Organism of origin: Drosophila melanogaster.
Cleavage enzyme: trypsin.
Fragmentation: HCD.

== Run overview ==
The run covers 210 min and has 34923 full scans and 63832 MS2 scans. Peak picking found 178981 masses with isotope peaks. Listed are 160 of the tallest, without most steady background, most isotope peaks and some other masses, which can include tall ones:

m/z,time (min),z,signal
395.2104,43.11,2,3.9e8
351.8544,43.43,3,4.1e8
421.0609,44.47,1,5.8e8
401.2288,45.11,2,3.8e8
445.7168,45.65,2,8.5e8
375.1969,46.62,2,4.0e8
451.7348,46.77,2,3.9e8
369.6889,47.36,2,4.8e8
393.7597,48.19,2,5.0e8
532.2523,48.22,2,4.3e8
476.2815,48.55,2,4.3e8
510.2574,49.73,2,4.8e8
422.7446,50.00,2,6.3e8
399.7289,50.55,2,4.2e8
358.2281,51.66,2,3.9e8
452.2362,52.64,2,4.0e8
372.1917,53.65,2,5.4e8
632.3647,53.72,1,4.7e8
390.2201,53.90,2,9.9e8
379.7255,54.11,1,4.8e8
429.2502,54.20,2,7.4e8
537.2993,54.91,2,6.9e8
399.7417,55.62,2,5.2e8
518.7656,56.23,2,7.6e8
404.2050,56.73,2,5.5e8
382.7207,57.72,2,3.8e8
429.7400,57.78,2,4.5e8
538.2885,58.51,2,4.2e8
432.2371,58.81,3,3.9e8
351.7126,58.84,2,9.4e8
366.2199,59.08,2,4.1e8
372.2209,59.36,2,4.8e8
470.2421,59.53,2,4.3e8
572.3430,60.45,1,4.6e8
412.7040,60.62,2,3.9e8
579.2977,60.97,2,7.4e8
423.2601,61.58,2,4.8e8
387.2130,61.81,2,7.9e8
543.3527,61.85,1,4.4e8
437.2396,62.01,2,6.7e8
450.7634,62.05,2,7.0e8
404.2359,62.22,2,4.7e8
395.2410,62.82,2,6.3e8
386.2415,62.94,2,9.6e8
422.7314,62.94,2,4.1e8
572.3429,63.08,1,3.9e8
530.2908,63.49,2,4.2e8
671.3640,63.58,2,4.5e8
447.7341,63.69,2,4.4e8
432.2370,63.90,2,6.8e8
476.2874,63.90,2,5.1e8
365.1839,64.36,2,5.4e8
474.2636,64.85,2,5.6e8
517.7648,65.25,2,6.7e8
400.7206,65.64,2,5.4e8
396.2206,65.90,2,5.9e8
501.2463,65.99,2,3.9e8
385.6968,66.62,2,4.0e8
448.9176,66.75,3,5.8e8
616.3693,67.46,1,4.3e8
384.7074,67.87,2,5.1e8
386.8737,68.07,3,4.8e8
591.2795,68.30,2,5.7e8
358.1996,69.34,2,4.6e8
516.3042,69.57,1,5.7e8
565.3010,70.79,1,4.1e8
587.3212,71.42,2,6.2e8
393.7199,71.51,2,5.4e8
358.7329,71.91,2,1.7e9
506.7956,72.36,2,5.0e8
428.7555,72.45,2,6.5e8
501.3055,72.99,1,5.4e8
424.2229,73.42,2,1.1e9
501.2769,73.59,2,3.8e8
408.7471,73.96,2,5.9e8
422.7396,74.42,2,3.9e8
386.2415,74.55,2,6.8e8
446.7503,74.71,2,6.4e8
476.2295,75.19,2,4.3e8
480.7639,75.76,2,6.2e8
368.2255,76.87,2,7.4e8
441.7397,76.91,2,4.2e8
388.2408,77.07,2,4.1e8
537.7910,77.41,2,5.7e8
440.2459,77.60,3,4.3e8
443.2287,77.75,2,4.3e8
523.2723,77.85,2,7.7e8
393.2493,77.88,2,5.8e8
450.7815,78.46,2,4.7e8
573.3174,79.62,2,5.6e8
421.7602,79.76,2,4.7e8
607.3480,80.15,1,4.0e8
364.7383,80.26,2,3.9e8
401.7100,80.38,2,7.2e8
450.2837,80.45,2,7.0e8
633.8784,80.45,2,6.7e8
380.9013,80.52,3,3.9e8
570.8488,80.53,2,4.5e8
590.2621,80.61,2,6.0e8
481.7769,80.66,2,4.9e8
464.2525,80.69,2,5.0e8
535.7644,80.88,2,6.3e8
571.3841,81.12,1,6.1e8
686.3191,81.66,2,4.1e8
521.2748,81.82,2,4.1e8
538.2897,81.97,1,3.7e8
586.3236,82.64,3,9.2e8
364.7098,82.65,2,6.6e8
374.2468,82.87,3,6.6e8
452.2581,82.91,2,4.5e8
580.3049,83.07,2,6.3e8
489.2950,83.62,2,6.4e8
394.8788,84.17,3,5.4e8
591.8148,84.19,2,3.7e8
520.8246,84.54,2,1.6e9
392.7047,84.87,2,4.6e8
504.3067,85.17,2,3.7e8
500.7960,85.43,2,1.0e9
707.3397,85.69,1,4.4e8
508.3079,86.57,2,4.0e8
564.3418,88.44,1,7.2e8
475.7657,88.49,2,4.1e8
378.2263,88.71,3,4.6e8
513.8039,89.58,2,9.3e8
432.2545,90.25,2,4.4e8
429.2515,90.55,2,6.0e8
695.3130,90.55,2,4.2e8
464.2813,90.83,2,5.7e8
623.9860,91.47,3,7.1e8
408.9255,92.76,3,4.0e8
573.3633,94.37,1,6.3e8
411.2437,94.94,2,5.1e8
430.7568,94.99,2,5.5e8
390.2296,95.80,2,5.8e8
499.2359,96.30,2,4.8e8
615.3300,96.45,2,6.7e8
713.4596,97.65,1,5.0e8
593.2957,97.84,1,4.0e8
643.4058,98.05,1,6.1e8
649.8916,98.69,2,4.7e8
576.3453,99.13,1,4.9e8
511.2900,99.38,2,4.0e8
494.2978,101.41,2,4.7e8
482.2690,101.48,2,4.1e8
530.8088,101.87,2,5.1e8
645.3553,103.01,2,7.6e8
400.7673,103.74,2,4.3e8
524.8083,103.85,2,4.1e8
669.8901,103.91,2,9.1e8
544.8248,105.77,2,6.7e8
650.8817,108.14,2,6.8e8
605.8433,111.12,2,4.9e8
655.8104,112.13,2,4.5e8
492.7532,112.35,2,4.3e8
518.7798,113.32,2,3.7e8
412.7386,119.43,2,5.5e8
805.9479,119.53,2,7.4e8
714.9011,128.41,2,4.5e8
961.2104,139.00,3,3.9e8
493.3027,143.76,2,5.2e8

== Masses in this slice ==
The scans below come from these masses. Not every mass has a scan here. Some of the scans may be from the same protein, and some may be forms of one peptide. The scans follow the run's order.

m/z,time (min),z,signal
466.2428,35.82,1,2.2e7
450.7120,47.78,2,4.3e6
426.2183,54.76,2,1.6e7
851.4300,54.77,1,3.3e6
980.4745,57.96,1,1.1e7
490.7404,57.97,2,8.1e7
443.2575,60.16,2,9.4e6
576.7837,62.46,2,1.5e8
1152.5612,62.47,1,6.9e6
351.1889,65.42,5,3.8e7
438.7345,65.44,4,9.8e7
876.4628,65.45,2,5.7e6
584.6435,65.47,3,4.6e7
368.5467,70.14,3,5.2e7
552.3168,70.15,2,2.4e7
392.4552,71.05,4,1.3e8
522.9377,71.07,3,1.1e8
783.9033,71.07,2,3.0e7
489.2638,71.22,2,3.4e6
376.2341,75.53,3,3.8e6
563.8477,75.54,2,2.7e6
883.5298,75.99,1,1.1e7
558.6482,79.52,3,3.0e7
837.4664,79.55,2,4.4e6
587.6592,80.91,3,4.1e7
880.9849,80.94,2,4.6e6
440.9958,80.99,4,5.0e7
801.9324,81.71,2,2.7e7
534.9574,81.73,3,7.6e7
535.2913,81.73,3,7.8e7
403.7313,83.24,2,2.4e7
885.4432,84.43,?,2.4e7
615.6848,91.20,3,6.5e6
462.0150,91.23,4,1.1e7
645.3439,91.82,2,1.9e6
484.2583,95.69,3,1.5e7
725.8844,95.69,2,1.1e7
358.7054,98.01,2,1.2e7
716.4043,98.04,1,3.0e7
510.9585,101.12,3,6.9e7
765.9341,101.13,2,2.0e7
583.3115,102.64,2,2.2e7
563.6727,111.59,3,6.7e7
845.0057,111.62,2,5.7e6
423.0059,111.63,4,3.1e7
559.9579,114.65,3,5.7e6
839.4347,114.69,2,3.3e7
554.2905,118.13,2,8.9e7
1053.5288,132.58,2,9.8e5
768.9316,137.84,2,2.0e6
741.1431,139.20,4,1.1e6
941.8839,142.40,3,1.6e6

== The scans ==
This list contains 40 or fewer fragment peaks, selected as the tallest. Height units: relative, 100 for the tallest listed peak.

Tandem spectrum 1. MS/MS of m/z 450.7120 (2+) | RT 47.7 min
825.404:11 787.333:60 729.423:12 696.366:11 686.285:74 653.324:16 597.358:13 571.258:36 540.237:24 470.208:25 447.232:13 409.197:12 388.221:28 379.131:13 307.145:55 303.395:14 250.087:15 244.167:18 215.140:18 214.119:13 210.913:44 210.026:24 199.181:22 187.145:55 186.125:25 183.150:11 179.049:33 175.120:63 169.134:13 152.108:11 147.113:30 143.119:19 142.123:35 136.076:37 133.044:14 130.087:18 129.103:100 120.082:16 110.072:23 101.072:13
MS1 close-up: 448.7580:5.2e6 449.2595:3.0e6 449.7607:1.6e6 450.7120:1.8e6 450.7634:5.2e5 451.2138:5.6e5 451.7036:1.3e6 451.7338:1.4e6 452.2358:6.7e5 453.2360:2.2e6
Assignment: LTDTYC[Carbamidomethyl]K, 99%
Protein: HL08109p (Acaa, Q9VL70)
Assignments:
129.103 → y(1)-18
686.285 → y(5)
787.333 → y(6)
307.145 → y(2)
187.145 → a(2)
136.076 → imm(Y)
571.258 → y(4)
147.113 → y(1)
470.208 → y(3)
215.140 → b(2)
130.087 → y(1)-17
133.044 → imm(C(cam))

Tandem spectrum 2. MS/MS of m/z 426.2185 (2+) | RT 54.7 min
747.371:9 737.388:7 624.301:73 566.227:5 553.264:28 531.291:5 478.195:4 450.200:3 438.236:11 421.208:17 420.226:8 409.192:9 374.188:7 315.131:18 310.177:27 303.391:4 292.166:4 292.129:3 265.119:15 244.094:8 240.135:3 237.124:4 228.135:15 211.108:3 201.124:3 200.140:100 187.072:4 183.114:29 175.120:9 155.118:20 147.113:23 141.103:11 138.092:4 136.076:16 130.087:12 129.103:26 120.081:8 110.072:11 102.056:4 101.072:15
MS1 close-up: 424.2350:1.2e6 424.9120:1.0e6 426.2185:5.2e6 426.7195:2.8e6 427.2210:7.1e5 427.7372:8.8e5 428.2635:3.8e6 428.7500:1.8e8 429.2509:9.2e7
Assignment: NLADQYK, 99%
Protein: HL08109p (Acaa, Q9VL70)
Assignments:
200.140 → a(2)
624.301 → y(5)
553.264 → y(4)
310.177 → y(2)
129.103 → y(1)-18
147.113 → y(1)
315.131 → ADQ internal
421.208 → y(3)-17
136.076 → imm(Y)
101.072 → imm(Q)
228.135 → b(2)
130.087 → y(1)-17
438.236 → y(3)
420.226 → y(3)-18
244.094 → DQ internal
737.388 → y(6)
187.072 → AD internal
292.166 → y(2)-18
478.195 → ADQY internal
211.108 → b(2)-17
292.129 → QY internal

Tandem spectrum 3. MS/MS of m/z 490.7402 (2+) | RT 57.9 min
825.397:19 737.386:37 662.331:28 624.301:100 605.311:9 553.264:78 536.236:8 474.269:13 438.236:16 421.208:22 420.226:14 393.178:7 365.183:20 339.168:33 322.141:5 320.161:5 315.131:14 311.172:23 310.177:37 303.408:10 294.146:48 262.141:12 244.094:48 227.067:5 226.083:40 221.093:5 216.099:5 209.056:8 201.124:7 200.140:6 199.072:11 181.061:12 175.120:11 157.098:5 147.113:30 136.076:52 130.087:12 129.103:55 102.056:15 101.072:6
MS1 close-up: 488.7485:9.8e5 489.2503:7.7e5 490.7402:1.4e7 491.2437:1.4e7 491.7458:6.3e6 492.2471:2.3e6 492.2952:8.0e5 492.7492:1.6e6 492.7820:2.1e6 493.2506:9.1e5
Compared with scan 2, this peptide measures about 129.04 Da heavier. Recurring here: scan 2's y(1), y(2), y(3), y(4), y(5) and y(6).
Assignment: ENLADQYK, 99%
Protein: HL08109p (Acaa, Q9VL70)
Assignments:
624.301 → y(5)
553.264 → y(4)
129.103 → y(1)-18
136.076 → imm(Y)
244.094 → b(2)
226.083 → b(2)-18
737.386 → y(6)
310.177 → y(2)
339.168 → b(3)-18
147.113 → y(1)
421.208 → y(3)-17
438.236 → y(3)
102.056 → a(1)
315.131 → ADQ internal
420.226 → y(3)-18
130.087 → y(1)-17
536.236 → y(4)-17
101.072 → imm(Q)
227.067 → b(2)-17
216.099 → a(2)

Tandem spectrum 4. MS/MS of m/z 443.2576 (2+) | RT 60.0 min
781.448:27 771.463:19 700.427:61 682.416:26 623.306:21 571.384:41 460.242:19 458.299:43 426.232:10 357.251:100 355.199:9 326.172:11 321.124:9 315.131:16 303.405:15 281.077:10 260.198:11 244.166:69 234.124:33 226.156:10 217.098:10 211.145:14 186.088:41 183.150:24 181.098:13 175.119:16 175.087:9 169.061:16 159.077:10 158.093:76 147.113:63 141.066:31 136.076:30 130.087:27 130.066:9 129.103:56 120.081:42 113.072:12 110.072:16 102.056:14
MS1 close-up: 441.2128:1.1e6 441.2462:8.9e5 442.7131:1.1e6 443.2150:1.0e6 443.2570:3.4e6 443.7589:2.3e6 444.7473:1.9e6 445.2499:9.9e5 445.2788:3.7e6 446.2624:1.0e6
Assignment: NAEITPIK, 99%
Protein: HL08109p (Acaa, Q9VL70)
Assignments:
357.251 → y(3)
158.093 → a(2)
147.113 → y(1)
700.427 → y(6)
129.103 → y(1)-18
458.299 → y(4)
571.384 → y(5)
186.088 → b(2)
130.087 → y(1)-17
682.416 → y(6)-18
183.150 → PI-28 internal
771.463 → y(7)
315.131 → b(3)
169.061 → b(2)-17
102.056 → imm(E)
211.145 → PI internal
260.198 → y(2)

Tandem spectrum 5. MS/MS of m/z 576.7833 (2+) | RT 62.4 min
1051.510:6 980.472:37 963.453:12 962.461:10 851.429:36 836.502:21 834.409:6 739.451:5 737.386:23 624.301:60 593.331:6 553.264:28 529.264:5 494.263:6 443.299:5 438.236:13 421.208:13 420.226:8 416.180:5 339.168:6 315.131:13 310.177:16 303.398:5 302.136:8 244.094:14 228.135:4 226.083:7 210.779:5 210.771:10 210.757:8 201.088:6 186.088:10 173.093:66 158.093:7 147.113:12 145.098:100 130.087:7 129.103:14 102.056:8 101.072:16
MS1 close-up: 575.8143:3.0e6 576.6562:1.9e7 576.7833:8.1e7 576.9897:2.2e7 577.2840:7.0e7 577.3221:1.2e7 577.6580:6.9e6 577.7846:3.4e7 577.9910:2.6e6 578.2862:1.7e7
Against scan 3, the neutral mass is about 172.09 Da heavier. The peaks in common include scan 3's y(1), y(2), y(3), y(4), y(5) and y(6). Moved by the same mass: scan 3's b(2) to 416.180 (b(4) here).
Assignment: TAENLADQYK, 99%
Protein: HL08109p (Acaa, Q9VL70)
Assignments:
145.098 → a(2)
173.093 → b(2)
624.301 → y(5)
980.472 → y(8)
851.429 → y(7)
553.264 → y(4)
737.386 → y(6)
310.177 → y(2)
101.072 → imm(Q)
244.094 → EN internal
129.103 → y(1)-18
315.131 → AEN internal
438.236 → y(3)
421.208 → y(3)-17
963.453 → y(8)-17
147.113 → y(1)
962.461 → y(8)-18
102.056 → imm(E)
420.226 → y(3)-18
302.136 → b(3)
226.083 → EN-18 internal
130.087 → y(1)-17
201.088 → AE internal
1051.510 → y(9)
834.409 → y(7)-17
416.180 → b(4)
529.264 → b(5)
228.135 → NL internal

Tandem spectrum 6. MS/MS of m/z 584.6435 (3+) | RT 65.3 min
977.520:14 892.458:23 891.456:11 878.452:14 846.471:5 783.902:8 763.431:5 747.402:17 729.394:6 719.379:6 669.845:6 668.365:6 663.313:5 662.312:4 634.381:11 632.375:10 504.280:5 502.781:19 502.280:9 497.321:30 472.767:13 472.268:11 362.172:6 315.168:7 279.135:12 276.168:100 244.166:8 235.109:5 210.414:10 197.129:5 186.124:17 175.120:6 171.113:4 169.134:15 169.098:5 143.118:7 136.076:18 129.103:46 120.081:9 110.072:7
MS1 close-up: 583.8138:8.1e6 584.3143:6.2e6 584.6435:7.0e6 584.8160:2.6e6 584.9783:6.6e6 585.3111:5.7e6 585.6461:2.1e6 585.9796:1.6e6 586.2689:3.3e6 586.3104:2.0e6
Assignment: GKEVDFVVDEHPRPK, 99%
Protein: HL08109p (Acaa, Q9VL70)
Assignments:
129.103 → y(1)-18
497.321 → y(4)
186.124 → b(2)
878.452 → y(7)
977.520 → y(8)
634.381 → y(5)
120.081 → imm(F)
244.166 → y(2)
783.902 → y(13)^2+
110.072 → imm(H)
315.168 → b(3)
362.172 → VDF internal
669.845 → y(11)^2+
719.379 → y(12)^2+
763.431 → y(6)
169.098 → b(2)-17

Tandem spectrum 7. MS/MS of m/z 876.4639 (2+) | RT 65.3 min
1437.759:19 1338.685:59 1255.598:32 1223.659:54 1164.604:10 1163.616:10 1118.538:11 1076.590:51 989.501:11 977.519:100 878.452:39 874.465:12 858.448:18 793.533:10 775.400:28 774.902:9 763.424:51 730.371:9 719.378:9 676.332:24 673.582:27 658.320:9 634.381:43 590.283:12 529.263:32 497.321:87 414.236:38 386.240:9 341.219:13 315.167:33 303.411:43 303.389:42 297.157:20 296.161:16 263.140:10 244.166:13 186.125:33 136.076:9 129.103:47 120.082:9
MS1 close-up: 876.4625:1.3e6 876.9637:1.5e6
The same neutral mass as scan 6, at another charge and at about the same time. The peaks in common include that scan's b(3), y(2), y(4), y(5), y(6), y(7), y(8) and y(12)^2+.
Assignment: GKEVDFVVDEHPRPK, 99%
Protein: HL08109p (Acaa, Q9VL70)
Assignments:
977.519 → y(8)
497.321 → y(4)
1338.685 → y(11)
1223.659 → y(10)
1076.590 → y(9)
763.424 → y(6)
129.103 → y(1)-18
634.381 → y(5)
878.452 → y(7)
414.236 → b(4)
315.167 → b(3)
186.125 → b(2)
1255.598 → b(11)
529.263 → b(5)
775.400 → b(7)
676.332 → b(6)
297.157 → b(3)-18
1437.759 → y(12)
244.166 → y(2)
874.465 → b(8)
1118.538 → b(10)
989.501 → b(9)
120.082 → imm(F)
386.240 → a(4)
658.320 → b(6)-18
774.902 → y(13)-18^2+
719.378 → y(12)^2+

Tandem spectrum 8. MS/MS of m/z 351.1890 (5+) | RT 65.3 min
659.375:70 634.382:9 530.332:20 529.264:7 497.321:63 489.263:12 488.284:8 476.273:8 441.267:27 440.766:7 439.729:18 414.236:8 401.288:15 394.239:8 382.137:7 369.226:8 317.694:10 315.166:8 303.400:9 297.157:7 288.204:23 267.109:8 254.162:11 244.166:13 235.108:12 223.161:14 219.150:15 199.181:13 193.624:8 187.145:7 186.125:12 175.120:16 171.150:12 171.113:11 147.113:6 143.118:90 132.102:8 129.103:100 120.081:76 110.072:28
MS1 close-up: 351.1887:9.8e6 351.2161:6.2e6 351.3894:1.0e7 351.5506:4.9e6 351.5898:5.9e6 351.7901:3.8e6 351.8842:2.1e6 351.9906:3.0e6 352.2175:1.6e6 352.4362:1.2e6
The same neutral mass as scan 6, in a different charge state and at about the same time. Recurring here: that scan's b(2), b(3), y(2), y(4) and y(5).
Assignment: GKEVDFVVDEHPRPK, 99%
Protein: HL08109p (Acaa, Q9VL70)
Assignments:
129.103 → y(1)-18
120.081 → imm(F)
497.321 → y(4)
110.072 → imm(H)
439.729 → y(7)^2+
244.166 → y(2)
489.263 → y(8)^2+
186.125 → b(2)
317.694 → y(5)^2+
634.382 → y(5)
315.166 → b(3)
414.236 → b(4)
529.264 → b(5)
297.157 → b(3)-18
382.137 → DEH internal
147.113 → y(1)

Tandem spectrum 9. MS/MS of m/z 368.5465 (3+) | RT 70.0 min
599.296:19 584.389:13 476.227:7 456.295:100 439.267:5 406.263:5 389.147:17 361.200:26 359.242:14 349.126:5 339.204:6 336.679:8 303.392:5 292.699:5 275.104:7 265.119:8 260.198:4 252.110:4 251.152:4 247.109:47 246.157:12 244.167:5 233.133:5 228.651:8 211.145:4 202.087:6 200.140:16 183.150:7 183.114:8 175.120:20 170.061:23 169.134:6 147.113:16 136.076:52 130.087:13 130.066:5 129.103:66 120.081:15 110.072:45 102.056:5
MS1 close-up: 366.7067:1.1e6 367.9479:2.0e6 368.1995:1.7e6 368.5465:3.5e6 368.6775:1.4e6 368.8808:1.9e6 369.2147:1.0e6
Assignment: EYNLKPLAR, 99%
Protein: HL08109p (Acaa, Q9VL70)
Assignments:
456.295 → y(4)
136.076 → imm(Y)
175.120 → y(1)
389.147 → b(3)-18
359.242 → y(3)
584.389 → y(5)
246.157 → y(2)
228.651 → y(4)^2+
265.119 → a(2)
183.150 → PL-28 internal
275.104 → b(2)-18
102.056 → a(1)
406.263 → y(7)^2+
439.267 → y(4)-17
292.699 → y(5)^2+
211.145 → PL internal

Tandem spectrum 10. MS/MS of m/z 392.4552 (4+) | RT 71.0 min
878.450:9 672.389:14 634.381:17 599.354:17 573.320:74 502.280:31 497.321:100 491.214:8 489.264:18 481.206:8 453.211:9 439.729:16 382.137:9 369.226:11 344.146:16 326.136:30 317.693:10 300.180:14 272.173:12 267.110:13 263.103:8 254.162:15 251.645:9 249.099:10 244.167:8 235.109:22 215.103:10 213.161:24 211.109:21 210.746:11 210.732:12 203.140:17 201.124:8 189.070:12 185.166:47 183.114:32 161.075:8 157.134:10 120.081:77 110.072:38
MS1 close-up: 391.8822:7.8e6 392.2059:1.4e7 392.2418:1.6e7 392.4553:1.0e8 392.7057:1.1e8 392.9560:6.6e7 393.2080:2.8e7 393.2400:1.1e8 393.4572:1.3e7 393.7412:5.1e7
Relative to scan 8, this peptide measures about 185.12 Da lighter. Recurring here: that scan's y(2), y(4), y(5), y(5)^2+, y(7)^2+ and y(8)^2+. Shifted by that mass: scan 8's b(5) to 344.146 (b(3) here).
Assignment: EVDFVVDEHPRPK, 99%
Protein: HL08109p (Acaa, Q9VL70)
Assignments:
497.321 → y(4)
120.081 → imm(F)
110.072 → imm(H)
326.136 → b(3)-18
235.109 → DF-28 internal
211.109 → b(2)-18
489.264 → y(8)^2+
634.381 → y(5)
344.146 → b(3)
439.729 → y(7)^2+
254.162 → PR internal
267.110 → EH internal
215.103 → VD internal
249.099 → EH-18 internal
317.693 → y(5)^2+
382.137 → DEH internal
878.450 → y(7)
244.167 → y(2)
201.124 → a(2)
491.214 → b(4)
263.103 → DF internal
481.206 → VDEH internal

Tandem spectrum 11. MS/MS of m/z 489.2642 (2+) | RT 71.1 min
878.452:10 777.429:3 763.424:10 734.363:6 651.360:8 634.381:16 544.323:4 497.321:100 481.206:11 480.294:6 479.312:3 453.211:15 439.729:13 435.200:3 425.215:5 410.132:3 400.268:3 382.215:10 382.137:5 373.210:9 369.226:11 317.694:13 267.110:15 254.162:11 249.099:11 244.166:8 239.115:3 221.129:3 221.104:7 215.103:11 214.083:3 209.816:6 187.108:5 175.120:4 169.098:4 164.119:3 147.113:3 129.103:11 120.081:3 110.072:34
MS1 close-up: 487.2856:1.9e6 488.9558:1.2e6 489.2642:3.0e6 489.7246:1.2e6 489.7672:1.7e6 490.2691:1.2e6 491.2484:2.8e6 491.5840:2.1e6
Compared with scan 10, the neutral mass is about 589.28 Da lighter. Recurring here: that scan's y(2), y(4), y(5), y(5)^2+, y(7) and y(7)^2+.
Assignment: VDEHPRPK, 99%
Protein: HL08109p (Acaa, Q9VL70)
Assignments:
497.321 → y(4)
110.072 → imm(H)
634.381 → y(5)
453.211 → a(4)
267.110 → EH internal
317.694 → y(5)^2+
439.729 → y(7)^2+
129.103 → y(1)-18
215.103 → b(2)
249.099 → EH-18 internal
481.206 → b(4)
254.162 → PR internal
763.424 → y(6)
878.452 → y(7)
382.215 → y(6)^2+
373.210 → y(6)-18^2+
244.166 → y(2)
480.294 → y(4)-17
734.363 → b(6)
187.108 → a(2)
382.137 → DEH internal
147.113 → y(1)
400.268 → y(3)
239.115 → EH-28 internal
479.312 → y(4)-18

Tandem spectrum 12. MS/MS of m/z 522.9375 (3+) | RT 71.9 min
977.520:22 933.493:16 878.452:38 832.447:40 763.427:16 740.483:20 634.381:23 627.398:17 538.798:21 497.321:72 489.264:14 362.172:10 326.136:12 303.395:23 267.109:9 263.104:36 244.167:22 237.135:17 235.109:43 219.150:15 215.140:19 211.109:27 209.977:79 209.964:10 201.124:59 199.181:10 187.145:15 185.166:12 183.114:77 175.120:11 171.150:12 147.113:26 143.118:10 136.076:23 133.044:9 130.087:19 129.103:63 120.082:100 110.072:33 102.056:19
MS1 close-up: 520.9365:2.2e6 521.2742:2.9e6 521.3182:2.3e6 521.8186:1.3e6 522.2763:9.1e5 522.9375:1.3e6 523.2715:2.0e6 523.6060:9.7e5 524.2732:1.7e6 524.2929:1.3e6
Same neutral mass as scan 10, at another charge. Shared peaks include scan 10's y(2), y(4), y(5), y(7) and y(8)^2+.
Assignment: EVDFVVDEHPRPK, 99%
Protein: HL08109p (Acaa, Q9VL70)
Assignments:
120.082 → imm(F)
497.321 → y(4)
129.103 → y(1)-18
201.124 → a(2)
235.109 → DF-28 internal
878.452 → y(7)
263.104 → DF internal
110.072 → imm(H)
211.109 → b(2)-18
147.113 → y(1)
634.381 → y(5)
244.167 → y(2)
977.520 → y(8)
538.798 → y(9)^2+
102.056 → a(1)
130.087 → y(1)-17
763.427 → y(6)
489.264 → y(8)^2+
326.136 → b(3)-18
362.172 → VDF internal
267.109 → EH internal

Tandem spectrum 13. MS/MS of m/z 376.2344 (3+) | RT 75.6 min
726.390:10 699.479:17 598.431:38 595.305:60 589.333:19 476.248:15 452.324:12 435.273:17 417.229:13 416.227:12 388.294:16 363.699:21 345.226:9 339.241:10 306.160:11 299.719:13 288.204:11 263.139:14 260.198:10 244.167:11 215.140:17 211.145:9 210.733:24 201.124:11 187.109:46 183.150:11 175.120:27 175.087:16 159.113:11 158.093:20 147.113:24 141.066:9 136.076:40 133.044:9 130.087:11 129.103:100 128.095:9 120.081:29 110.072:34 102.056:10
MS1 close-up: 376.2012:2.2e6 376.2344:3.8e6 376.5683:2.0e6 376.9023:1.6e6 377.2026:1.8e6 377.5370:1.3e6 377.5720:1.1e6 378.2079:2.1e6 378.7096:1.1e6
Relative to scan 4, the neutral mass is about 241.18 Da heavier. Shared peaks include scan 4's y(1) and y(2). Moved by the same mass: that scan's y(3) to 598.431 (y(5) here), y(4) to 699.479 (y(6) here).
Assignment: NAEITPIKLK, 99%
Protein: HL08109p (Acaa, Q9VL70)
Assignments:
129.103 → y(1)-18
598.431 → y(5)
147.113 → y(1)
158.093 → a(2)
699.479 → y(6)
388.294 → y(3)
299.719 → y(5)^2+
130.087 → y(1)-17
260.198 → y(2)
102.056 → imm(E)

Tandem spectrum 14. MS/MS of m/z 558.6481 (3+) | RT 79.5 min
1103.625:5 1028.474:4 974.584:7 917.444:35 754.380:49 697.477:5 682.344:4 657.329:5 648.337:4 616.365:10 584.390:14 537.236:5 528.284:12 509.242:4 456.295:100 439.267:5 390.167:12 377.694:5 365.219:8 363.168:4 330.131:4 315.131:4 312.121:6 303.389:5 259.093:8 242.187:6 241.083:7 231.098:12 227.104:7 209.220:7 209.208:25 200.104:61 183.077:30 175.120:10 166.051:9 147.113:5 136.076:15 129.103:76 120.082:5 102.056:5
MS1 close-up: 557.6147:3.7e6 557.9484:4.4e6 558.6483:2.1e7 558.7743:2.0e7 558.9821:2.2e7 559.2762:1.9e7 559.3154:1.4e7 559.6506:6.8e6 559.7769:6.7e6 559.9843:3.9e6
Relative to scan 9, the neutral mass is about 570.30 Da heavier. Shared peaks include that scan's y(1), y(4) and y(5).
Assignment: EEALKEYNLKPLAR, 99%
Protein: HL08109p (Acaa, Q9VL70)
Assignments:
456.295 → y(4)
136.076 → imm(Y)
584.390 → y(5)
231.098 → a(2)
175.120 → y(1)
616.365 → y(10)^2+
259.093 → b(2)
241.083 → b(2)-18
974.584 → y(8)
312.121 → b(3)-18
439.267 → y(4)-17
697.477 → y(6)
102.056 → a(1)
1103.625 → y(9)
682.344 → b(6)-18
330.131 → b(3)

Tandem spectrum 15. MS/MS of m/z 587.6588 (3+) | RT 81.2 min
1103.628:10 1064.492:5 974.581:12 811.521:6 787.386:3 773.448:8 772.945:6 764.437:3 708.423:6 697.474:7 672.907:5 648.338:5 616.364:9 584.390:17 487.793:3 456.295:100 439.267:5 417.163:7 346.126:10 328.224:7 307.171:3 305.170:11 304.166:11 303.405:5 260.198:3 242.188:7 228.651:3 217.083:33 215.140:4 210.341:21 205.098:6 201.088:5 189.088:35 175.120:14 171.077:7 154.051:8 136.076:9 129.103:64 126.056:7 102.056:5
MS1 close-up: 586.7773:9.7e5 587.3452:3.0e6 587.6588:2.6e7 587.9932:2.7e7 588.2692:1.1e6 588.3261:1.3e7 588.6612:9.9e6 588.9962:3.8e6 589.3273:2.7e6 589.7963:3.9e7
Compared with scan 14, the neutral mass is about 87.03 Da heavier. Shared peaks include scan 14's y(1), y(4), y(5), y(6), y(8), y(9) and y(10)^2+. Shifted by that mass: that scan's b(2) to 346.126 (b(3) here), b(3) to 417.163 (b(4) here).
Assignment: SEEALKEYNLKPLAR, 99%
Protein: HL08109p (Acaa, Q9VL70)
Assignments:
456.295 → y(4)
189.088 → a(2)
217.083 → b(2)
584.390 → y(5)
175.120 → y(1)
974.581 → y(8)
1103.628 → y(9)
346.126 → b(3)
616.364 → y(10)^2+
136.076 → imm(Y)
773.448 → y(13)^2+ isotope
417.163 → b(4)
697.474 → y(6)
242.188 → LK internal
772.945 → y(13)^2+
708.423 → y(12)^2+
811.521 → y(7)
1064.492 → b(9)
102.056 → imm(E)
201.088 → EA internal
672.907 → y(11)^2+
439.267 → y(4)-17
787.386 → b(7)
487.793 → y(8)^2+
764.437 → y(13)-17^2+
228.651 → y(4)^2+

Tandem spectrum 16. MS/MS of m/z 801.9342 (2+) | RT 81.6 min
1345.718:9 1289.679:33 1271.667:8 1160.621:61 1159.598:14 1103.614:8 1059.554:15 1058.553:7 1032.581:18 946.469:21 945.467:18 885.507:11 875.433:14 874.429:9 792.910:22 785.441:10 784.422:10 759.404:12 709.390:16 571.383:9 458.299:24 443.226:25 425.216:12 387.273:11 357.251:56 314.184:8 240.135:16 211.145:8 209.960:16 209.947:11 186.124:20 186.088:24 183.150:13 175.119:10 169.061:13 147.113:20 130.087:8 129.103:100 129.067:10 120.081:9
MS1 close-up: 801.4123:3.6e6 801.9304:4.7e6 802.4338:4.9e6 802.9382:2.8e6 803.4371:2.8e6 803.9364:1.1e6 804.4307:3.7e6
Relative to scan 4, this peptide measures about 717.35 Da heavier. Shared peaks include that scan's y(1), y(3), y(4) and y(5).
Assignment: GQKEGAFNAEITPIK, 99%
Protein: HL08109p (Acaa, Q9VL70)
Assignments:
129.103 → y(1)-18
357.251 → y(3)
1289.679 → y(12)
443.226 → b(4)
458.299 → y(4)
186.088 → b(2)
147.113 → y(1)
1032.581 → y(9)
709.390 → y(13)^2+
183.150 → PI-28 internal
169.061 → b(2)-17
425.216 → b(4)-18
885.507 → y(8)
129.067 → GA internal
120.081 → imm(F)
571.383 → y(5)
130.087 → y(1)-17
314.184 → b(3)
1271.667 → y(12)-18
1103.614 → y(10)
211.145 → PI internal
Probably co-isolated: EQGKTLADAEGDVLR (2+), giving y(1) 175.119, y(3) 387.273, y(7) 759.404, y(8) 874.429, y(9) 945.467, y(10) 1058.553, y(11) 1159.598

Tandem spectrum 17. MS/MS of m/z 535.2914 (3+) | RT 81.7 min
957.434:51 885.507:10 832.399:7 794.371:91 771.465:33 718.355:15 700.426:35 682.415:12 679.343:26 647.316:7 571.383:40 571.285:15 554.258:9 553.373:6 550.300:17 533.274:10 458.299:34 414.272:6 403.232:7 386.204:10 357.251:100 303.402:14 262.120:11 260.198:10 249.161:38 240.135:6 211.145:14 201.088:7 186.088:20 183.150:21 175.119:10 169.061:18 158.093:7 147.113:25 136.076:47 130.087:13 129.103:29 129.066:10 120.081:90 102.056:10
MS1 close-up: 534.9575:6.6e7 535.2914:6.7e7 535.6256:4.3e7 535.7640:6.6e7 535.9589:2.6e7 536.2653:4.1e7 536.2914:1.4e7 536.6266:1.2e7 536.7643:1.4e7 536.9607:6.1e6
Assignment: GQKEGAFNAEITPIK via the M+1 peak, 99%
Protein: HL08109p (Acaa, Q9VL70)
Assignments:
357.251 → y(3)
120.081 → imm(F)
571.383 → y(5)
700.426 → y(6)
458.299 → y(4)
771.465 → y(7)
129.103 → y(1)-18
147.113 → y(1)
183.150 → PI-28 internal
186.088 → b(2)
169.061 → b(2)-17
718.355 → b(7)
571.285 → b(6)
211.145 → PI internal
130.087 → y(1)-17
682.415 → y(6)-18
262.120 → FN internal
102.056 → imm(E)
260.198 → y(2)
386.204 → QKE internal
129.066 → GA internal
885.507 → y(8)
554.258 → b(6)-17
201.088 → AE internal
832.399 → b(8)
158.093 → a(2)
553.373 → y(5)-18

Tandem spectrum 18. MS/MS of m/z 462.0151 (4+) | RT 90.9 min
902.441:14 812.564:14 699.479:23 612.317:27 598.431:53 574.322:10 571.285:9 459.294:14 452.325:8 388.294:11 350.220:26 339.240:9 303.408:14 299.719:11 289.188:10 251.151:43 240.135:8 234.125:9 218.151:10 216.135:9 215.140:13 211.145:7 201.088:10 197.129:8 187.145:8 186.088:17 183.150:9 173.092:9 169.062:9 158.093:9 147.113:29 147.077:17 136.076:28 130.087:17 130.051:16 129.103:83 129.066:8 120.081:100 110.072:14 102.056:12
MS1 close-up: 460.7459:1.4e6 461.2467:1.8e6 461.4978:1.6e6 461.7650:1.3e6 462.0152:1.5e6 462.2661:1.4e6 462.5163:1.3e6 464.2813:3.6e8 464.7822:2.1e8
Assignment: GQKEGAFNAEITPIKLK via the M+1 peak, 90%
Protein: HL08109p (Acaa, Q9VL70)
Assignments:
120.081 → imm(F)
129.103 → y(1)-18
598.431 → y(5)
147.113 → y(1)
699.479 → y(6)
186.088 → b(2)
130.087 → y(1)-17
812.564 → y(7)
215.140 → IT internal
102.056 → imm(E)
299.719 → y(5)^2+
388.294 → y(3)
201.088 → AE internal
158.093 → a(2)
183.150 → PI-28 internal
169.062 → b(2)-17
571.285 → b(6)
173.092 → AE-28 internal
339.240 → PIK internal
452.325 → PIKL internal
129.066 → GA internal
197.129 → IT-18 internal
187.145 → IT-28 internal
211.145 → PI internal

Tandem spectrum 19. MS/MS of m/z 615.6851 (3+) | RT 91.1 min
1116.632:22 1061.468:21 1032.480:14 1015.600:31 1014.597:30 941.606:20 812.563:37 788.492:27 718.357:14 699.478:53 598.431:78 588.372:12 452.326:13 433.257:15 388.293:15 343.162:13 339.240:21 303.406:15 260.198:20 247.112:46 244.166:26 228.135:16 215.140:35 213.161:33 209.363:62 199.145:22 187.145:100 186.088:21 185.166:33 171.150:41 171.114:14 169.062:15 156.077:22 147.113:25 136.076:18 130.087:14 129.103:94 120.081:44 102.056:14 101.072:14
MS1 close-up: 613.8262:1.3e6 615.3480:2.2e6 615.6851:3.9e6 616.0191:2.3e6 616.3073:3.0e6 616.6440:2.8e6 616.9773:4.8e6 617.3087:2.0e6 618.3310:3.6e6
Assignment: GQKEGAFNAEITPIKLK via the M+1 peak, 99%
Protein: HL08109p (Acaa, Q9VL70)
Assignments:
129.103 → y(1)-18
598.431 → y(5)
699.478 → y(6)
120.081 → imm(F)
812.563 → y(7)
147.113 → y(1)
186.088 → b(2)
339.240 → PIK internal
260.198 → y(2)
941.606 → y(8)
169.062 → b(2)-17
388.293 → y(3)
101.072 → imm(Q)
102.056 → imm(E)
718.357 → b(7)
1032.480 → b(10)
130.087 → y(1)-17
452.326 → PIKL internal

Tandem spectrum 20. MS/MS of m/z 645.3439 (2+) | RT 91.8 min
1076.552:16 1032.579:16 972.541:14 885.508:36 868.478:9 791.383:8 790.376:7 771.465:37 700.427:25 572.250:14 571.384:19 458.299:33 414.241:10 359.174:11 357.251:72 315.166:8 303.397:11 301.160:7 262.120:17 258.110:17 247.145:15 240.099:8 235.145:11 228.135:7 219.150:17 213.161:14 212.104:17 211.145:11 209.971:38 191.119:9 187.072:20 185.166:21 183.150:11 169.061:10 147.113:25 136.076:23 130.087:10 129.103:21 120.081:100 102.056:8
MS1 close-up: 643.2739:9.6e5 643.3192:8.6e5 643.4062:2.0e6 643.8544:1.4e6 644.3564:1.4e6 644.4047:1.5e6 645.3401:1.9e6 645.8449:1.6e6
Against scan 16, the neutral mass is about 313.18 Da lighter. Recurring here: scan 16's y(1), y(3), y(4), y(5), y(8) and y(9).
Assignment: EGAFNAEITPIK, 99%
Protein: HL08109p (Acaa, Q9VL70)
Assignments:
120.081 → imm(F)
357.251 → y(3)
771.465 → y(7)
885.508 → y(8)
458.299 → y(4)
700.427 → y(6)
147.113 → y(1)
129.103 → y(1)-18
187.072 → b(2)
571.384 → y(5)
258.110 → b(3)
262.120 → FN internal
1032.579 → y(9)
572.250 → b(6)-18
183.150 → PI-28 internal
211.145 → PI internal
169.061 → b(2)-18
130.087 → y(1)-17
868.478 → y(8)-17
240.099 → b(3)-18
102.056 → a(1)

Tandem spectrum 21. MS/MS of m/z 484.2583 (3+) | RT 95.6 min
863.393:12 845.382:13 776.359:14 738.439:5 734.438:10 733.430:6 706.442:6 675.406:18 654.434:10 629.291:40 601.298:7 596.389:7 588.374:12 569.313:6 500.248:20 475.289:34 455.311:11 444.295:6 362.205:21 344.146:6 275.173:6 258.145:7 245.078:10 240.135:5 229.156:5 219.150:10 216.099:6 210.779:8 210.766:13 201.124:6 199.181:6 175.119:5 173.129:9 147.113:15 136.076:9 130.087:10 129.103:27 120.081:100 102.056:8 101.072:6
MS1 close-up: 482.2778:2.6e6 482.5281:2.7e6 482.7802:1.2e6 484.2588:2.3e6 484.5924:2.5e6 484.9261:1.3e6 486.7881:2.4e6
Assignment: ERVDEFSLLSQK, 99%
Protein: HL08109p (Acaa, Q9VL70)
Assignments:
120.081 → imm(F)
629.291 → b(5)
475.289 → y(4)
129.103 → y(1)-18
362.205 → y(3)
500.248 → b(4)
675.406 → y(6)
147.113 → y(1)
776.359 → b(6)
845.382 → b(7)-18
588.374 → y(5)
863.393 → b(7)
130.087 → y(1)-17
245.078 → DE internal
173.129 → SL-28 internal
102.056 → a(1)
601.298 → a(5)
258.145 → y(2)-17
201.124 → SL internal
216.099 → SQ internal
101.072 → imm(Q)
275.173 → y(2)
344.146 → VDE internal

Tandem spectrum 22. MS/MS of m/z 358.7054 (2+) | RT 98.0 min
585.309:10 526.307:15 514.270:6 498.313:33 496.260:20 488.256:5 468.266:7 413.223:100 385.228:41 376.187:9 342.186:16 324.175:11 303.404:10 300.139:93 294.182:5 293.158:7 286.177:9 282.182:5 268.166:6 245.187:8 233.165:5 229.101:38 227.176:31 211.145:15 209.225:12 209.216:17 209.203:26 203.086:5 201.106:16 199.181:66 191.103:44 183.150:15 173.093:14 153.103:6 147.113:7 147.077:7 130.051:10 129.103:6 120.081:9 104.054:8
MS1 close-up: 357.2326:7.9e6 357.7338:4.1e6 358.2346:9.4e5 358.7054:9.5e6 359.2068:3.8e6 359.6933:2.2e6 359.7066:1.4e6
Assignment: LPMALTA, 90%
Protein: HL08109p (Acaa, Q9VL70)
Assignments:
413.223 → b(4)
300.139 → PMA internal
191.103 → y(2)
385.228 → a(4)
498.313 → a(5)
342.186 → b(3)
211.145 → b(2)
183.150 → a(2)
526.307 → b(5)
173.093 → y(2)-18
324.175 → b(3)-18
585.309 → y(6)-18
286.177 → y(3)-18
104.054 → imm(M)
514.270 → PMALT internal
488.256 → y(5)-18

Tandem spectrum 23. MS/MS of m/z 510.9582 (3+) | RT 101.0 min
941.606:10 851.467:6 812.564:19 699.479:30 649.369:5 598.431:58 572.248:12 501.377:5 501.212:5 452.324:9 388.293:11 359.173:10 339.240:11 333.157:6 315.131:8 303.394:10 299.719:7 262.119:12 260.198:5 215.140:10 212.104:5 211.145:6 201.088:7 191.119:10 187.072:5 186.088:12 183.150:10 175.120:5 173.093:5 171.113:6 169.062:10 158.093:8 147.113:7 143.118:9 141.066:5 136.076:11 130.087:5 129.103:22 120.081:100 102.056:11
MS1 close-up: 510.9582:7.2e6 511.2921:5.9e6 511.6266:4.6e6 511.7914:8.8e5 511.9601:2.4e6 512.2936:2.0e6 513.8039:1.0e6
Compared with scan 20, this peptide measures about 241.18 Da heavier. Recurring here: scan 20's b(2) and y(1). Moved by the same mass: that scan's y(3) to 598.431 (y(5) here), y(4) to 699.479 (y(6) here), y(5) to 812.564 (y(7) here), y(6) to 941.606 (y(8) here).
Assignment: EGAFNAEITPIKLK, 99%
Protein: HL08109p (Acaa, Q9VL70)
Assignments:
120.081 → imm(F)
598.431 → y(5)
699.479 → y(6)
129.103 → y(1)-18
812.564 → y(7)
572.248 → b(6)-18
262.119 → FN internal
186.088 → NA internal
102.056 → a(1)
339.240 → PIK internal
388.293 → y(3)
941.606 → y(8)
215.140 → IT internal
169.062 → b(2)-18
183.150 → PI-28 internal
452.324 → PIKL internal
158.093 → NA-28 internal
315.131 → NAE internal
147.113 → y(1)
201.088 → AE internal
299.719 → y(5)^2+
333.157 → AFN internal
211.145 → PI internal
173.093 → AE-28 internal
260.198 → y(2)
187.072 → b(2)
501.212 → b(5)-18
130.087 → y(1)-17
501.377 → y(4)

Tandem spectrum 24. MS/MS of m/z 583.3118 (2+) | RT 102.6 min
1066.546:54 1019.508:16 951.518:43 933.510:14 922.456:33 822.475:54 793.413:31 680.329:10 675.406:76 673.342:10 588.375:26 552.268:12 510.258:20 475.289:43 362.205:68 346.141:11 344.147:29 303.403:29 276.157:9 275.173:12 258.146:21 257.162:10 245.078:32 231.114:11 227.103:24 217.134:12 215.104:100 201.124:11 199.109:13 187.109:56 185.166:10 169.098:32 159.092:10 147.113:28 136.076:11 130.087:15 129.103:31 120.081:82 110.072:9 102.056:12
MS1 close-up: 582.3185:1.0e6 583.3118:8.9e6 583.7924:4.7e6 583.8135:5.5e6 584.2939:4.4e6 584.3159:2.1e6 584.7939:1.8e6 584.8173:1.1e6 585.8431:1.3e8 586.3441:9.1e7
Relative to scan 21, the neutral mass is about 285.14 Da lighter. Recurring here: that scan's y(1), y(2), y(3), y(4), y(5) and y(6). Moved by the same mass: that scan's b(4) to 215.104 (b(2) here), b(5) to 344.147 (b(3) here).
Assignment: VDEFSLLSQK, 99%
Protein: HL08109p (Acaa, Q9VL70)
Assignments:
215.104 → b(2)
120.081 → imm(F)
675.406 → y(6)
362.205 → y(3)
187.109 → a(2)
1066.546 → y(9)
822.475 → y(7)
475.289 → y(4)
951.518 → y(8)
245.078 → DE internal
129.103 → y(1)-18
344.147 → b(3)
147.113 → y(1)
588.375 → y(5)
258.146 → y(2)-17
1019.508 → b(9)
130.087 → y(1)-17
933.510 → y(8)-18
102.056 → imm(E)
275.173 → y(2)
201.124 → SL internal
257.162 → y(2)-18

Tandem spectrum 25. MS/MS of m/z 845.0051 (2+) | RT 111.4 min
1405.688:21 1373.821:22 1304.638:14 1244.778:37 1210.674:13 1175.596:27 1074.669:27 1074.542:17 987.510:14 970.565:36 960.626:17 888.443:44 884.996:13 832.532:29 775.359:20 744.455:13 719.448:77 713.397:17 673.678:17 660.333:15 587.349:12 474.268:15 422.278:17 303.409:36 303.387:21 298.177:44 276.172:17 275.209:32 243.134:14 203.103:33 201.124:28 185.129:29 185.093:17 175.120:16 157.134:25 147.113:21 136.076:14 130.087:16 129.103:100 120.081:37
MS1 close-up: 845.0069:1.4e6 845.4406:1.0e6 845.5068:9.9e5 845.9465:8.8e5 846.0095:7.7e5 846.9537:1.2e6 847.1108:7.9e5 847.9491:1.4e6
Assignment: TTIEGLNKLPSLFKK, 99%
Protein: HL08109p (Acaa, Q9VL70)
Assignments:
129.103 → y(1)-18
719.448 → y(6)
298.177 → b(3)-18
120.081 → imm(F)
1244.778 → y(11)
970.565 → b(9)
203.103 → b(2)
275.209 → y(2)
832.532 → y(7)
201.124 → SL internal
1074.669 → y(9)
1373.821 → y(12)
147.113 → y(1)
185.093 → b(2)-18
422.278 → y(3)
276.172 → FK internal
960.626 → y(8)
130.087 → y(1)-17
243.134 → IE internal

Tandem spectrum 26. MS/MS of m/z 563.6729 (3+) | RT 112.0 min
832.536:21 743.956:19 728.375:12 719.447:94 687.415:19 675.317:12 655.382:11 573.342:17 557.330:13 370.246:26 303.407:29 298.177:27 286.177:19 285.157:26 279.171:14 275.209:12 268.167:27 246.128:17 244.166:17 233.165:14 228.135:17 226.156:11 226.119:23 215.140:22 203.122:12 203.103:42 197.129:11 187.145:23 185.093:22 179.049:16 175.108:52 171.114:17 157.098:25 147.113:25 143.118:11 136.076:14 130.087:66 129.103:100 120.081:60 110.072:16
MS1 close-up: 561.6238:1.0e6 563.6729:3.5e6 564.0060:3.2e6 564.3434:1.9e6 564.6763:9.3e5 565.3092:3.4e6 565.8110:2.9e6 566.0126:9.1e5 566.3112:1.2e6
Same neutral mass as scan 25, at another charge. Recurring here: scan 25's b(2), y(1), y(2), y(6) and y(7).
Assignment: TTIEGLNKLPSLFKK, 90%
Protein: HL08109p (Acaa, Q9VL70)
Assignments:
129.103 → y(1)-18
719.447 → y(6)
130.087 → y(1)-17
120.081 → imm(F)
175.108 → a(2)
203.103 → b(2)
298.177 → b(3)-18
285.157 → GLN internal
147.113 → y(1)
187.145 → TI-28 internal
185.093 → b(2)-18
215.140 → TI internal
832.536 → y(7)
687.415 → y(12)^2+
743.956 → y(13)^2+
171.114 → GL internal
228.135 → LN internal
573.342 → PSLFK internal
275.209 → y(2)
197.129 → TI-18 internal
143.118 → GL-28 internal

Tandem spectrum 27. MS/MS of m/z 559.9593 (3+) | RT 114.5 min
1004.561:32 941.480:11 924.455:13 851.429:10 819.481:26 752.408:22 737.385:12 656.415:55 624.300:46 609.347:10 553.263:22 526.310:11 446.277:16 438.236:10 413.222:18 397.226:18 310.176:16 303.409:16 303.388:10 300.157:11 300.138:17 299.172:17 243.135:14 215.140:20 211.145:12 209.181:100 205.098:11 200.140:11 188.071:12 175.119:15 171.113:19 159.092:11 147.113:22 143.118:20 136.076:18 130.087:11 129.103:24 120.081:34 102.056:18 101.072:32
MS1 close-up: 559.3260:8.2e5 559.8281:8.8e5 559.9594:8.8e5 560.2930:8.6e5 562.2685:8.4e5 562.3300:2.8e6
Against scan 5, this peptide measures about 525.30 Da heavier. Recurring here: scan 5's y(1), y(2), y(3), y(4), y(5), y(6) and y(7). Shifted by that mass: that scan's b(4) to 941.480 (b(9) here).
Assignment: LPMALTAENLADQYK, 99%
Protein: HL08109p (Acaa, Q9VL70)
Assignments:
624.300 → y(5)
101.072 → imm(Q)
129.103 → y(1)-18
553.263 → y(4)
147.113 → y(1)
413.222 → b(4)
136.076 → imm(Y)
102.056 → imm(E)
299.172 → NLA internal
300.138 → PMA internal
310.176 → y(2)
924.455 → b(9)-17
737.385 → y(6)
211.145 → b(2)
941.480 → b(9)
300.157 → LAD internal
526.310 → b(5)
130.087 → y(1)-17
438.236 → y(3)
609.347 → b(6)-18
851.429 → y(7)

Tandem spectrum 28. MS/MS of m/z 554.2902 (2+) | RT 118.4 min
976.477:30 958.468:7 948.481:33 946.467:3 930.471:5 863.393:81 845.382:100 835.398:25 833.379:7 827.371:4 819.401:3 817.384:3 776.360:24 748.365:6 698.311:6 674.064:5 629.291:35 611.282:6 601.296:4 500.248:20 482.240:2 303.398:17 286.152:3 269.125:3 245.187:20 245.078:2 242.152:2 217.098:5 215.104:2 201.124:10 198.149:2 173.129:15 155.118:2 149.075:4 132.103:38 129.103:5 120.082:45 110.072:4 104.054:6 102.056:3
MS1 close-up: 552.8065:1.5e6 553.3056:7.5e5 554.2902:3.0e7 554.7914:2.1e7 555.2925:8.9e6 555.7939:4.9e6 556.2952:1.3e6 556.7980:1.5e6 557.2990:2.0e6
Relative to scan 21, this peptide measures about 343.19 Da lighter. Recurring here: that scan's b(4), b(5), b(6) and b(7). Moved by the same mass: scan 21's y(4) to 132.103 (y(1) here), y(5) to 245.187 (y(2) here).
Assignment: ERVDEFSLL, 99%
Protein: HL08109p (Acaa, Q9VL70)
Assignments:
845.382 → b(7)-18
863.393 → b(7)
120.082 → imm(F)
132.103 → y(1)
629.291 → b(5)
948.481 → a(8)
976.477 → b(8)
835.398 → a(7)
776.360 → b(6)
245.187 → y(2)
500.248 → b(4)
173.129 → SL-28 internal
201.124 → SL internal
958.468 → b(8)-18
611.282 → b(5)-18
748.365 → a(6)
601.296 → a(5)
102.056 → a(1)
286.152 → b(2)
269.125 → b(2)-17
245.078 → DE internal
215.104 → VD internal
482.240 → b(4)-18

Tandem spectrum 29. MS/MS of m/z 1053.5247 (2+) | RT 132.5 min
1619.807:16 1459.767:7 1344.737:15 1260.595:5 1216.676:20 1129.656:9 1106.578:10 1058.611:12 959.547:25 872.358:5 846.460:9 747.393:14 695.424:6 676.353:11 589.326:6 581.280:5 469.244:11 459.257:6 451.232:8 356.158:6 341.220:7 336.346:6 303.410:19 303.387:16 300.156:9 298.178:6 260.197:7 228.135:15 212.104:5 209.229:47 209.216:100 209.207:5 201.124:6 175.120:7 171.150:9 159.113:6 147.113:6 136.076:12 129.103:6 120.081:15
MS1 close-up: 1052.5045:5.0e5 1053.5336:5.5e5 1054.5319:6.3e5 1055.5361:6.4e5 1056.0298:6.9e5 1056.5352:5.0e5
Assignment: GTASGIC[Carbamidomethyl]DGASAVIVASEEALK, 99%
Protein: HL08109p (Acaa, Q9VL70)
Assignments:
959.547 → y(9)
1216.676 → y(12)
1619.807 → y(16)
1344.737 → y(14)
747.393 → y(7)
1058.611 → y(10)
676.353 → y(6)
469.244 → b(6)-18
1129.656 → y(11)
846.460 → y(8)
260.197 → y(2)
1459.767 → y(15)
147.113 → y(1)
356.158 → b(5)-18
129.103 → y(1)-18
589.326 → y(5)
1260.595 → b(14)
212.104 → b(3)-18
872.358 → b(10)-18

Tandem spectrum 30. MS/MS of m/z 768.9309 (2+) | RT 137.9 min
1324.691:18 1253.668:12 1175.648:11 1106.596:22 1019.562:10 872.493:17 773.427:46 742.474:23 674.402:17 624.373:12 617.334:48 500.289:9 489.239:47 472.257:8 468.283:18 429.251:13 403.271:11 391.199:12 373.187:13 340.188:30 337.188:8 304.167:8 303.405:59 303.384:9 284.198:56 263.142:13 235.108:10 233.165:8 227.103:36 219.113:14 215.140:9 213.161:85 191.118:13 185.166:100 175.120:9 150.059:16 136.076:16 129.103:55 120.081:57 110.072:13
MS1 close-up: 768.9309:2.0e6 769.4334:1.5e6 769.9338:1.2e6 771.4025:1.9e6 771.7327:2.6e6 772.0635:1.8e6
Assignment: LVAFSFVGVKPEIM, 99%
Protein: HL08109p (Acaa, Q9VL70)
Assignments:
185.166 → a(2)
213.161 → b(2)
120.081 → imm(F)
284.198 → b(3)
617.334 → y(5)
489.239 → y(4)
773.427 → y(7)
227.103 → PE internal
340.188 → PEI internal
1106.596 → y(10)
1324.691 → y(12)
468.283 → KPEI internal
872.493 → y(8)
150.059 → y(1)
219.113 → AF internal
191.118 → AF-28 internal
263.142 → y(2)
391.199 → SFVG internal
1253.668 → y(11)
1019.562 → y(9)
235.108 → FS internal
500.289 → b(5)-18
304.167 → FVG internal

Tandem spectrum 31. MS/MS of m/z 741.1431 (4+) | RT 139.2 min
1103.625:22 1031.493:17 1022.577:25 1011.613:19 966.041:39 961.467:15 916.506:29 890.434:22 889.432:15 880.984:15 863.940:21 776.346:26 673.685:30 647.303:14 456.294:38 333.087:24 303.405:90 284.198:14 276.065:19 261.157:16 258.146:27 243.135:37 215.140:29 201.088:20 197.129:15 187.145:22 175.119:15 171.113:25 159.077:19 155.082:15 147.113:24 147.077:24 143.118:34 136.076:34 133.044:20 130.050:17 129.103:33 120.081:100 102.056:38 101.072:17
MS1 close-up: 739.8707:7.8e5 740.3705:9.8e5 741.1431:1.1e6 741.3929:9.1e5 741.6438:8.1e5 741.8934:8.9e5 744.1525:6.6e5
Compared with scan 15, the neutral mass is about 1200.59 Da heavier. Recurring here: that scan's y(1), y(4) and y(9).
Assignment: SGIC[Carbamidomethyl]DGASAVIVASEEALKEYNLKPLAR, 90%
Protein: HL08109p (Acaa, Q9VL70)
Assignments:
966.041 → y(17)^2+
102.056 → imm(E)
456.294 → y(4)
136.076 → imm(Y)
916.506 → y(16)^2+
258.146 → b(3)
1022.577 → y(18)^2+
333.087 → C[Carbamidomethyl]DG internal
1103.625 → y(9)
133.044 → imm(C(cam))
1031.493 → b(11)
880.984 → y(15)^2+
175.119 → y(1)
284.198 → AVI internal

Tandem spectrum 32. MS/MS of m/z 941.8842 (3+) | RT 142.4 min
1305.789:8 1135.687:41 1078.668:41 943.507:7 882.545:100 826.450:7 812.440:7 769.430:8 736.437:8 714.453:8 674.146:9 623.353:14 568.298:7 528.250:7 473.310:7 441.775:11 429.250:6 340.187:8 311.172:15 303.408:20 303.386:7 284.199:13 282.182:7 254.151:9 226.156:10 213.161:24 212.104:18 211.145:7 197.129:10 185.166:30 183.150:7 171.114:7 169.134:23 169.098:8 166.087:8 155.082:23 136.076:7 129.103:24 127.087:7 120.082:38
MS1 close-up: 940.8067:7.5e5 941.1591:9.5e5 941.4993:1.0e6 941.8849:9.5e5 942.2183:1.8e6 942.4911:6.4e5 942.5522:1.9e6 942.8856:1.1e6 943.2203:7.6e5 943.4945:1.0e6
Assignment: LVAFSFVGVKPEIMGIGPVPAIQNVLK, 90%
Protein: HL08109p (Acaa, Q9VL70)
Assignments:
882.545 → y(8)
1135.687 → y(11)
1078.668 → y(10)
120.082 → imm(F)
185.166 → a(2)
213.161 → b(2)
129.103 → y(1)-18
169.134 → PV-28 internal
155.082 → GP internal
623.353 → PAIQNV internal
284.199 → b(3)
441.775 → y(8)^2+
226.156 → KP internal
197.129 → PV internal
254.151 → GPV internal
1305.789 → y(13)
714.453 → y(6)
340.187 → PEI internal
169.098 → PA internal
528.250 → PEIMG internal
282.182 → PAI internal
127.087 → GP-28 internal
171.114 → VA internal
473.310 → y(4)

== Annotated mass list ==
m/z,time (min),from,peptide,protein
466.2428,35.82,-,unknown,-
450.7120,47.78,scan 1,LTDTYC[Carbamidomethyl]K,Acaa
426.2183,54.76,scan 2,NLADQYK,Acaa
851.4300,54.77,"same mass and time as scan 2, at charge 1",NLADQYK,Acaa
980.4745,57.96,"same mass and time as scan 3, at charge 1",ENLADQYK,Acaa
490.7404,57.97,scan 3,ENLADQYK,Acaa
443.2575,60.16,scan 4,NAEITPIK,Acaa
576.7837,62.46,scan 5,TAENLADQYK,Acaa
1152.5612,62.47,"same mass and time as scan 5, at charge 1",TAENLADQYK,Acaa
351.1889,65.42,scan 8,GKEVDFVVDEHPRPK,Acaa
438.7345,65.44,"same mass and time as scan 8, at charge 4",GKEVDFVVDEHPRPK,Acaa
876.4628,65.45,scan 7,GKEVDFVVDEHPRPK,Acaa
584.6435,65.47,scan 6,GKEVDFVVDEHPRPK,Acaa
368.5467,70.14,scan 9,EYNLKPLAR,Acaa
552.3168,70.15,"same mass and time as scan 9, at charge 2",EYNLKPLAR,Acaa
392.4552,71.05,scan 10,EVDFVVDEHPRPK,Acaa
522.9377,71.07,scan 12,EVDFVVDEHPRPK,Acaa
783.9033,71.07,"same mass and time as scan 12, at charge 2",EVDFVVDEHPRPK,Acaa
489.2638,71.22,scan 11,VDEHPRPK,Acaa
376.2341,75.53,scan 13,NAEITPIKLK,Acaa
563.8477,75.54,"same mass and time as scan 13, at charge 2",NAEITPIKLK,Acaa
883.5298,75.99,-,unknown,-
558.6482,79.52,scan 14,EEALKEYNLKPLAR,Acaa
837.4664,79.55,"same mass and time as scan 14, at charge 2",EEALKEYNLKPLAR,Acaa
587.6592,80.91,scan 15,SEEALKEYNLKPLAR,Acaa
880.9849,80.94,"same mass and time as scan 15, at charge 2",SEEALKEYNLKPLAR,Acaa
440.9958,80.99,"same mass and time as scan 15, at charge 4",SEEALKEYNLKPLAR,Acaa
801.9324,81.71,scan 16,GQKEGAFNAEITPIK,Acaa
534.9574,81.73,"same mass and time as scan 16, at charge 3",GQKEGAFNAEITPIK,Acaa
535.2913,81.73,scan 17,GQKEGAFNAEITPIK via the M+1 peak,Acaa
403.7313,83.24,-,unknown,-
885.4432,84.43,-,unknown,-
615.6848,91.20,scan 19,GQKEGAFNAEITPIKLK via the M+1 peak,Acaa
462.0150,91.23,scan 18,GQKEGAFNAEITPIKLK via the M+1 peak,Acaa
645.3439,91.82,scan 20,EGAFNAEITPIK,Acaa
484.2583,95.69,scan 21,ERVDEFSLLSQK,Acaa
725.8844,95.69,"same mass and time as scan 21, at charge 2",ERVDEFSLLSQK,Acaa
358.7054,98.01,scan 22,LPMALTA,Acaa
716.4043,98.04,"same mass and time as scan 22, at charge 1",LPMALTA,Acaa
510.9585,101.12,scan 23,EGAFNAEITPIKLK,Acaa
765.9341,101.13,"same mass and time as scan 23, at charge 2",EGAFNAEITPIKLK,Acaa
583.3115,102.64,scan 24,VDEFSLLSQK,Acaa
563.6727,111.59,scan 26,TTIEGLNKLPSLFKK,Acaa
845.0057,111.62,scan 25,TTIEGLNKLPSLFKK,Acaa
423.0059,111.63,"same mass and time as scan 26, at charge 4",TTIEGLNKLPSLFKK,Acaa
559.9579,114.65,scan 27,LPMALTAENLADQYK,Acaa
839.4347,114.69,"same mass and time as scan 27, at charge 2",LPMALTAENLADQYK,Acaa
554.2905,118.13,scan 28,ERVDEFSLL,Acaa
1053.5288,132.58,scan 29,GTASGIC[Carbamidomethyl]DGASAVIVASEEALK,Acaa
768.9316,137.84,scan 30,LVAFSFVGVKPEIM,Acaa
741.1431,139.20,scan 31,SGIC[Carbamidomethyl]DGASAVIVASEEALKEYNLKPLAR,Acaa
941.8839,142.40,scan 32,LVAFSFVGVKPEIMGIGPVPAIQNVLK,Acaa

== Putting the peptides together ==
- Scans 1, 2, 3, 4, 5, 6, 7, 8, 9, 10, 11, 12, 13, 14, 15, 16, 17, 18, 19, 20, 21, 22, 23, 24, 25, 26, 27, 28, 29, 30, 31 and 32: 26 peptides of HL08109p (Acaa, Q9VL70). These scans cover residues 154-175, 179-190, 195-211, 214-243 and 250-307 of its 398 residues.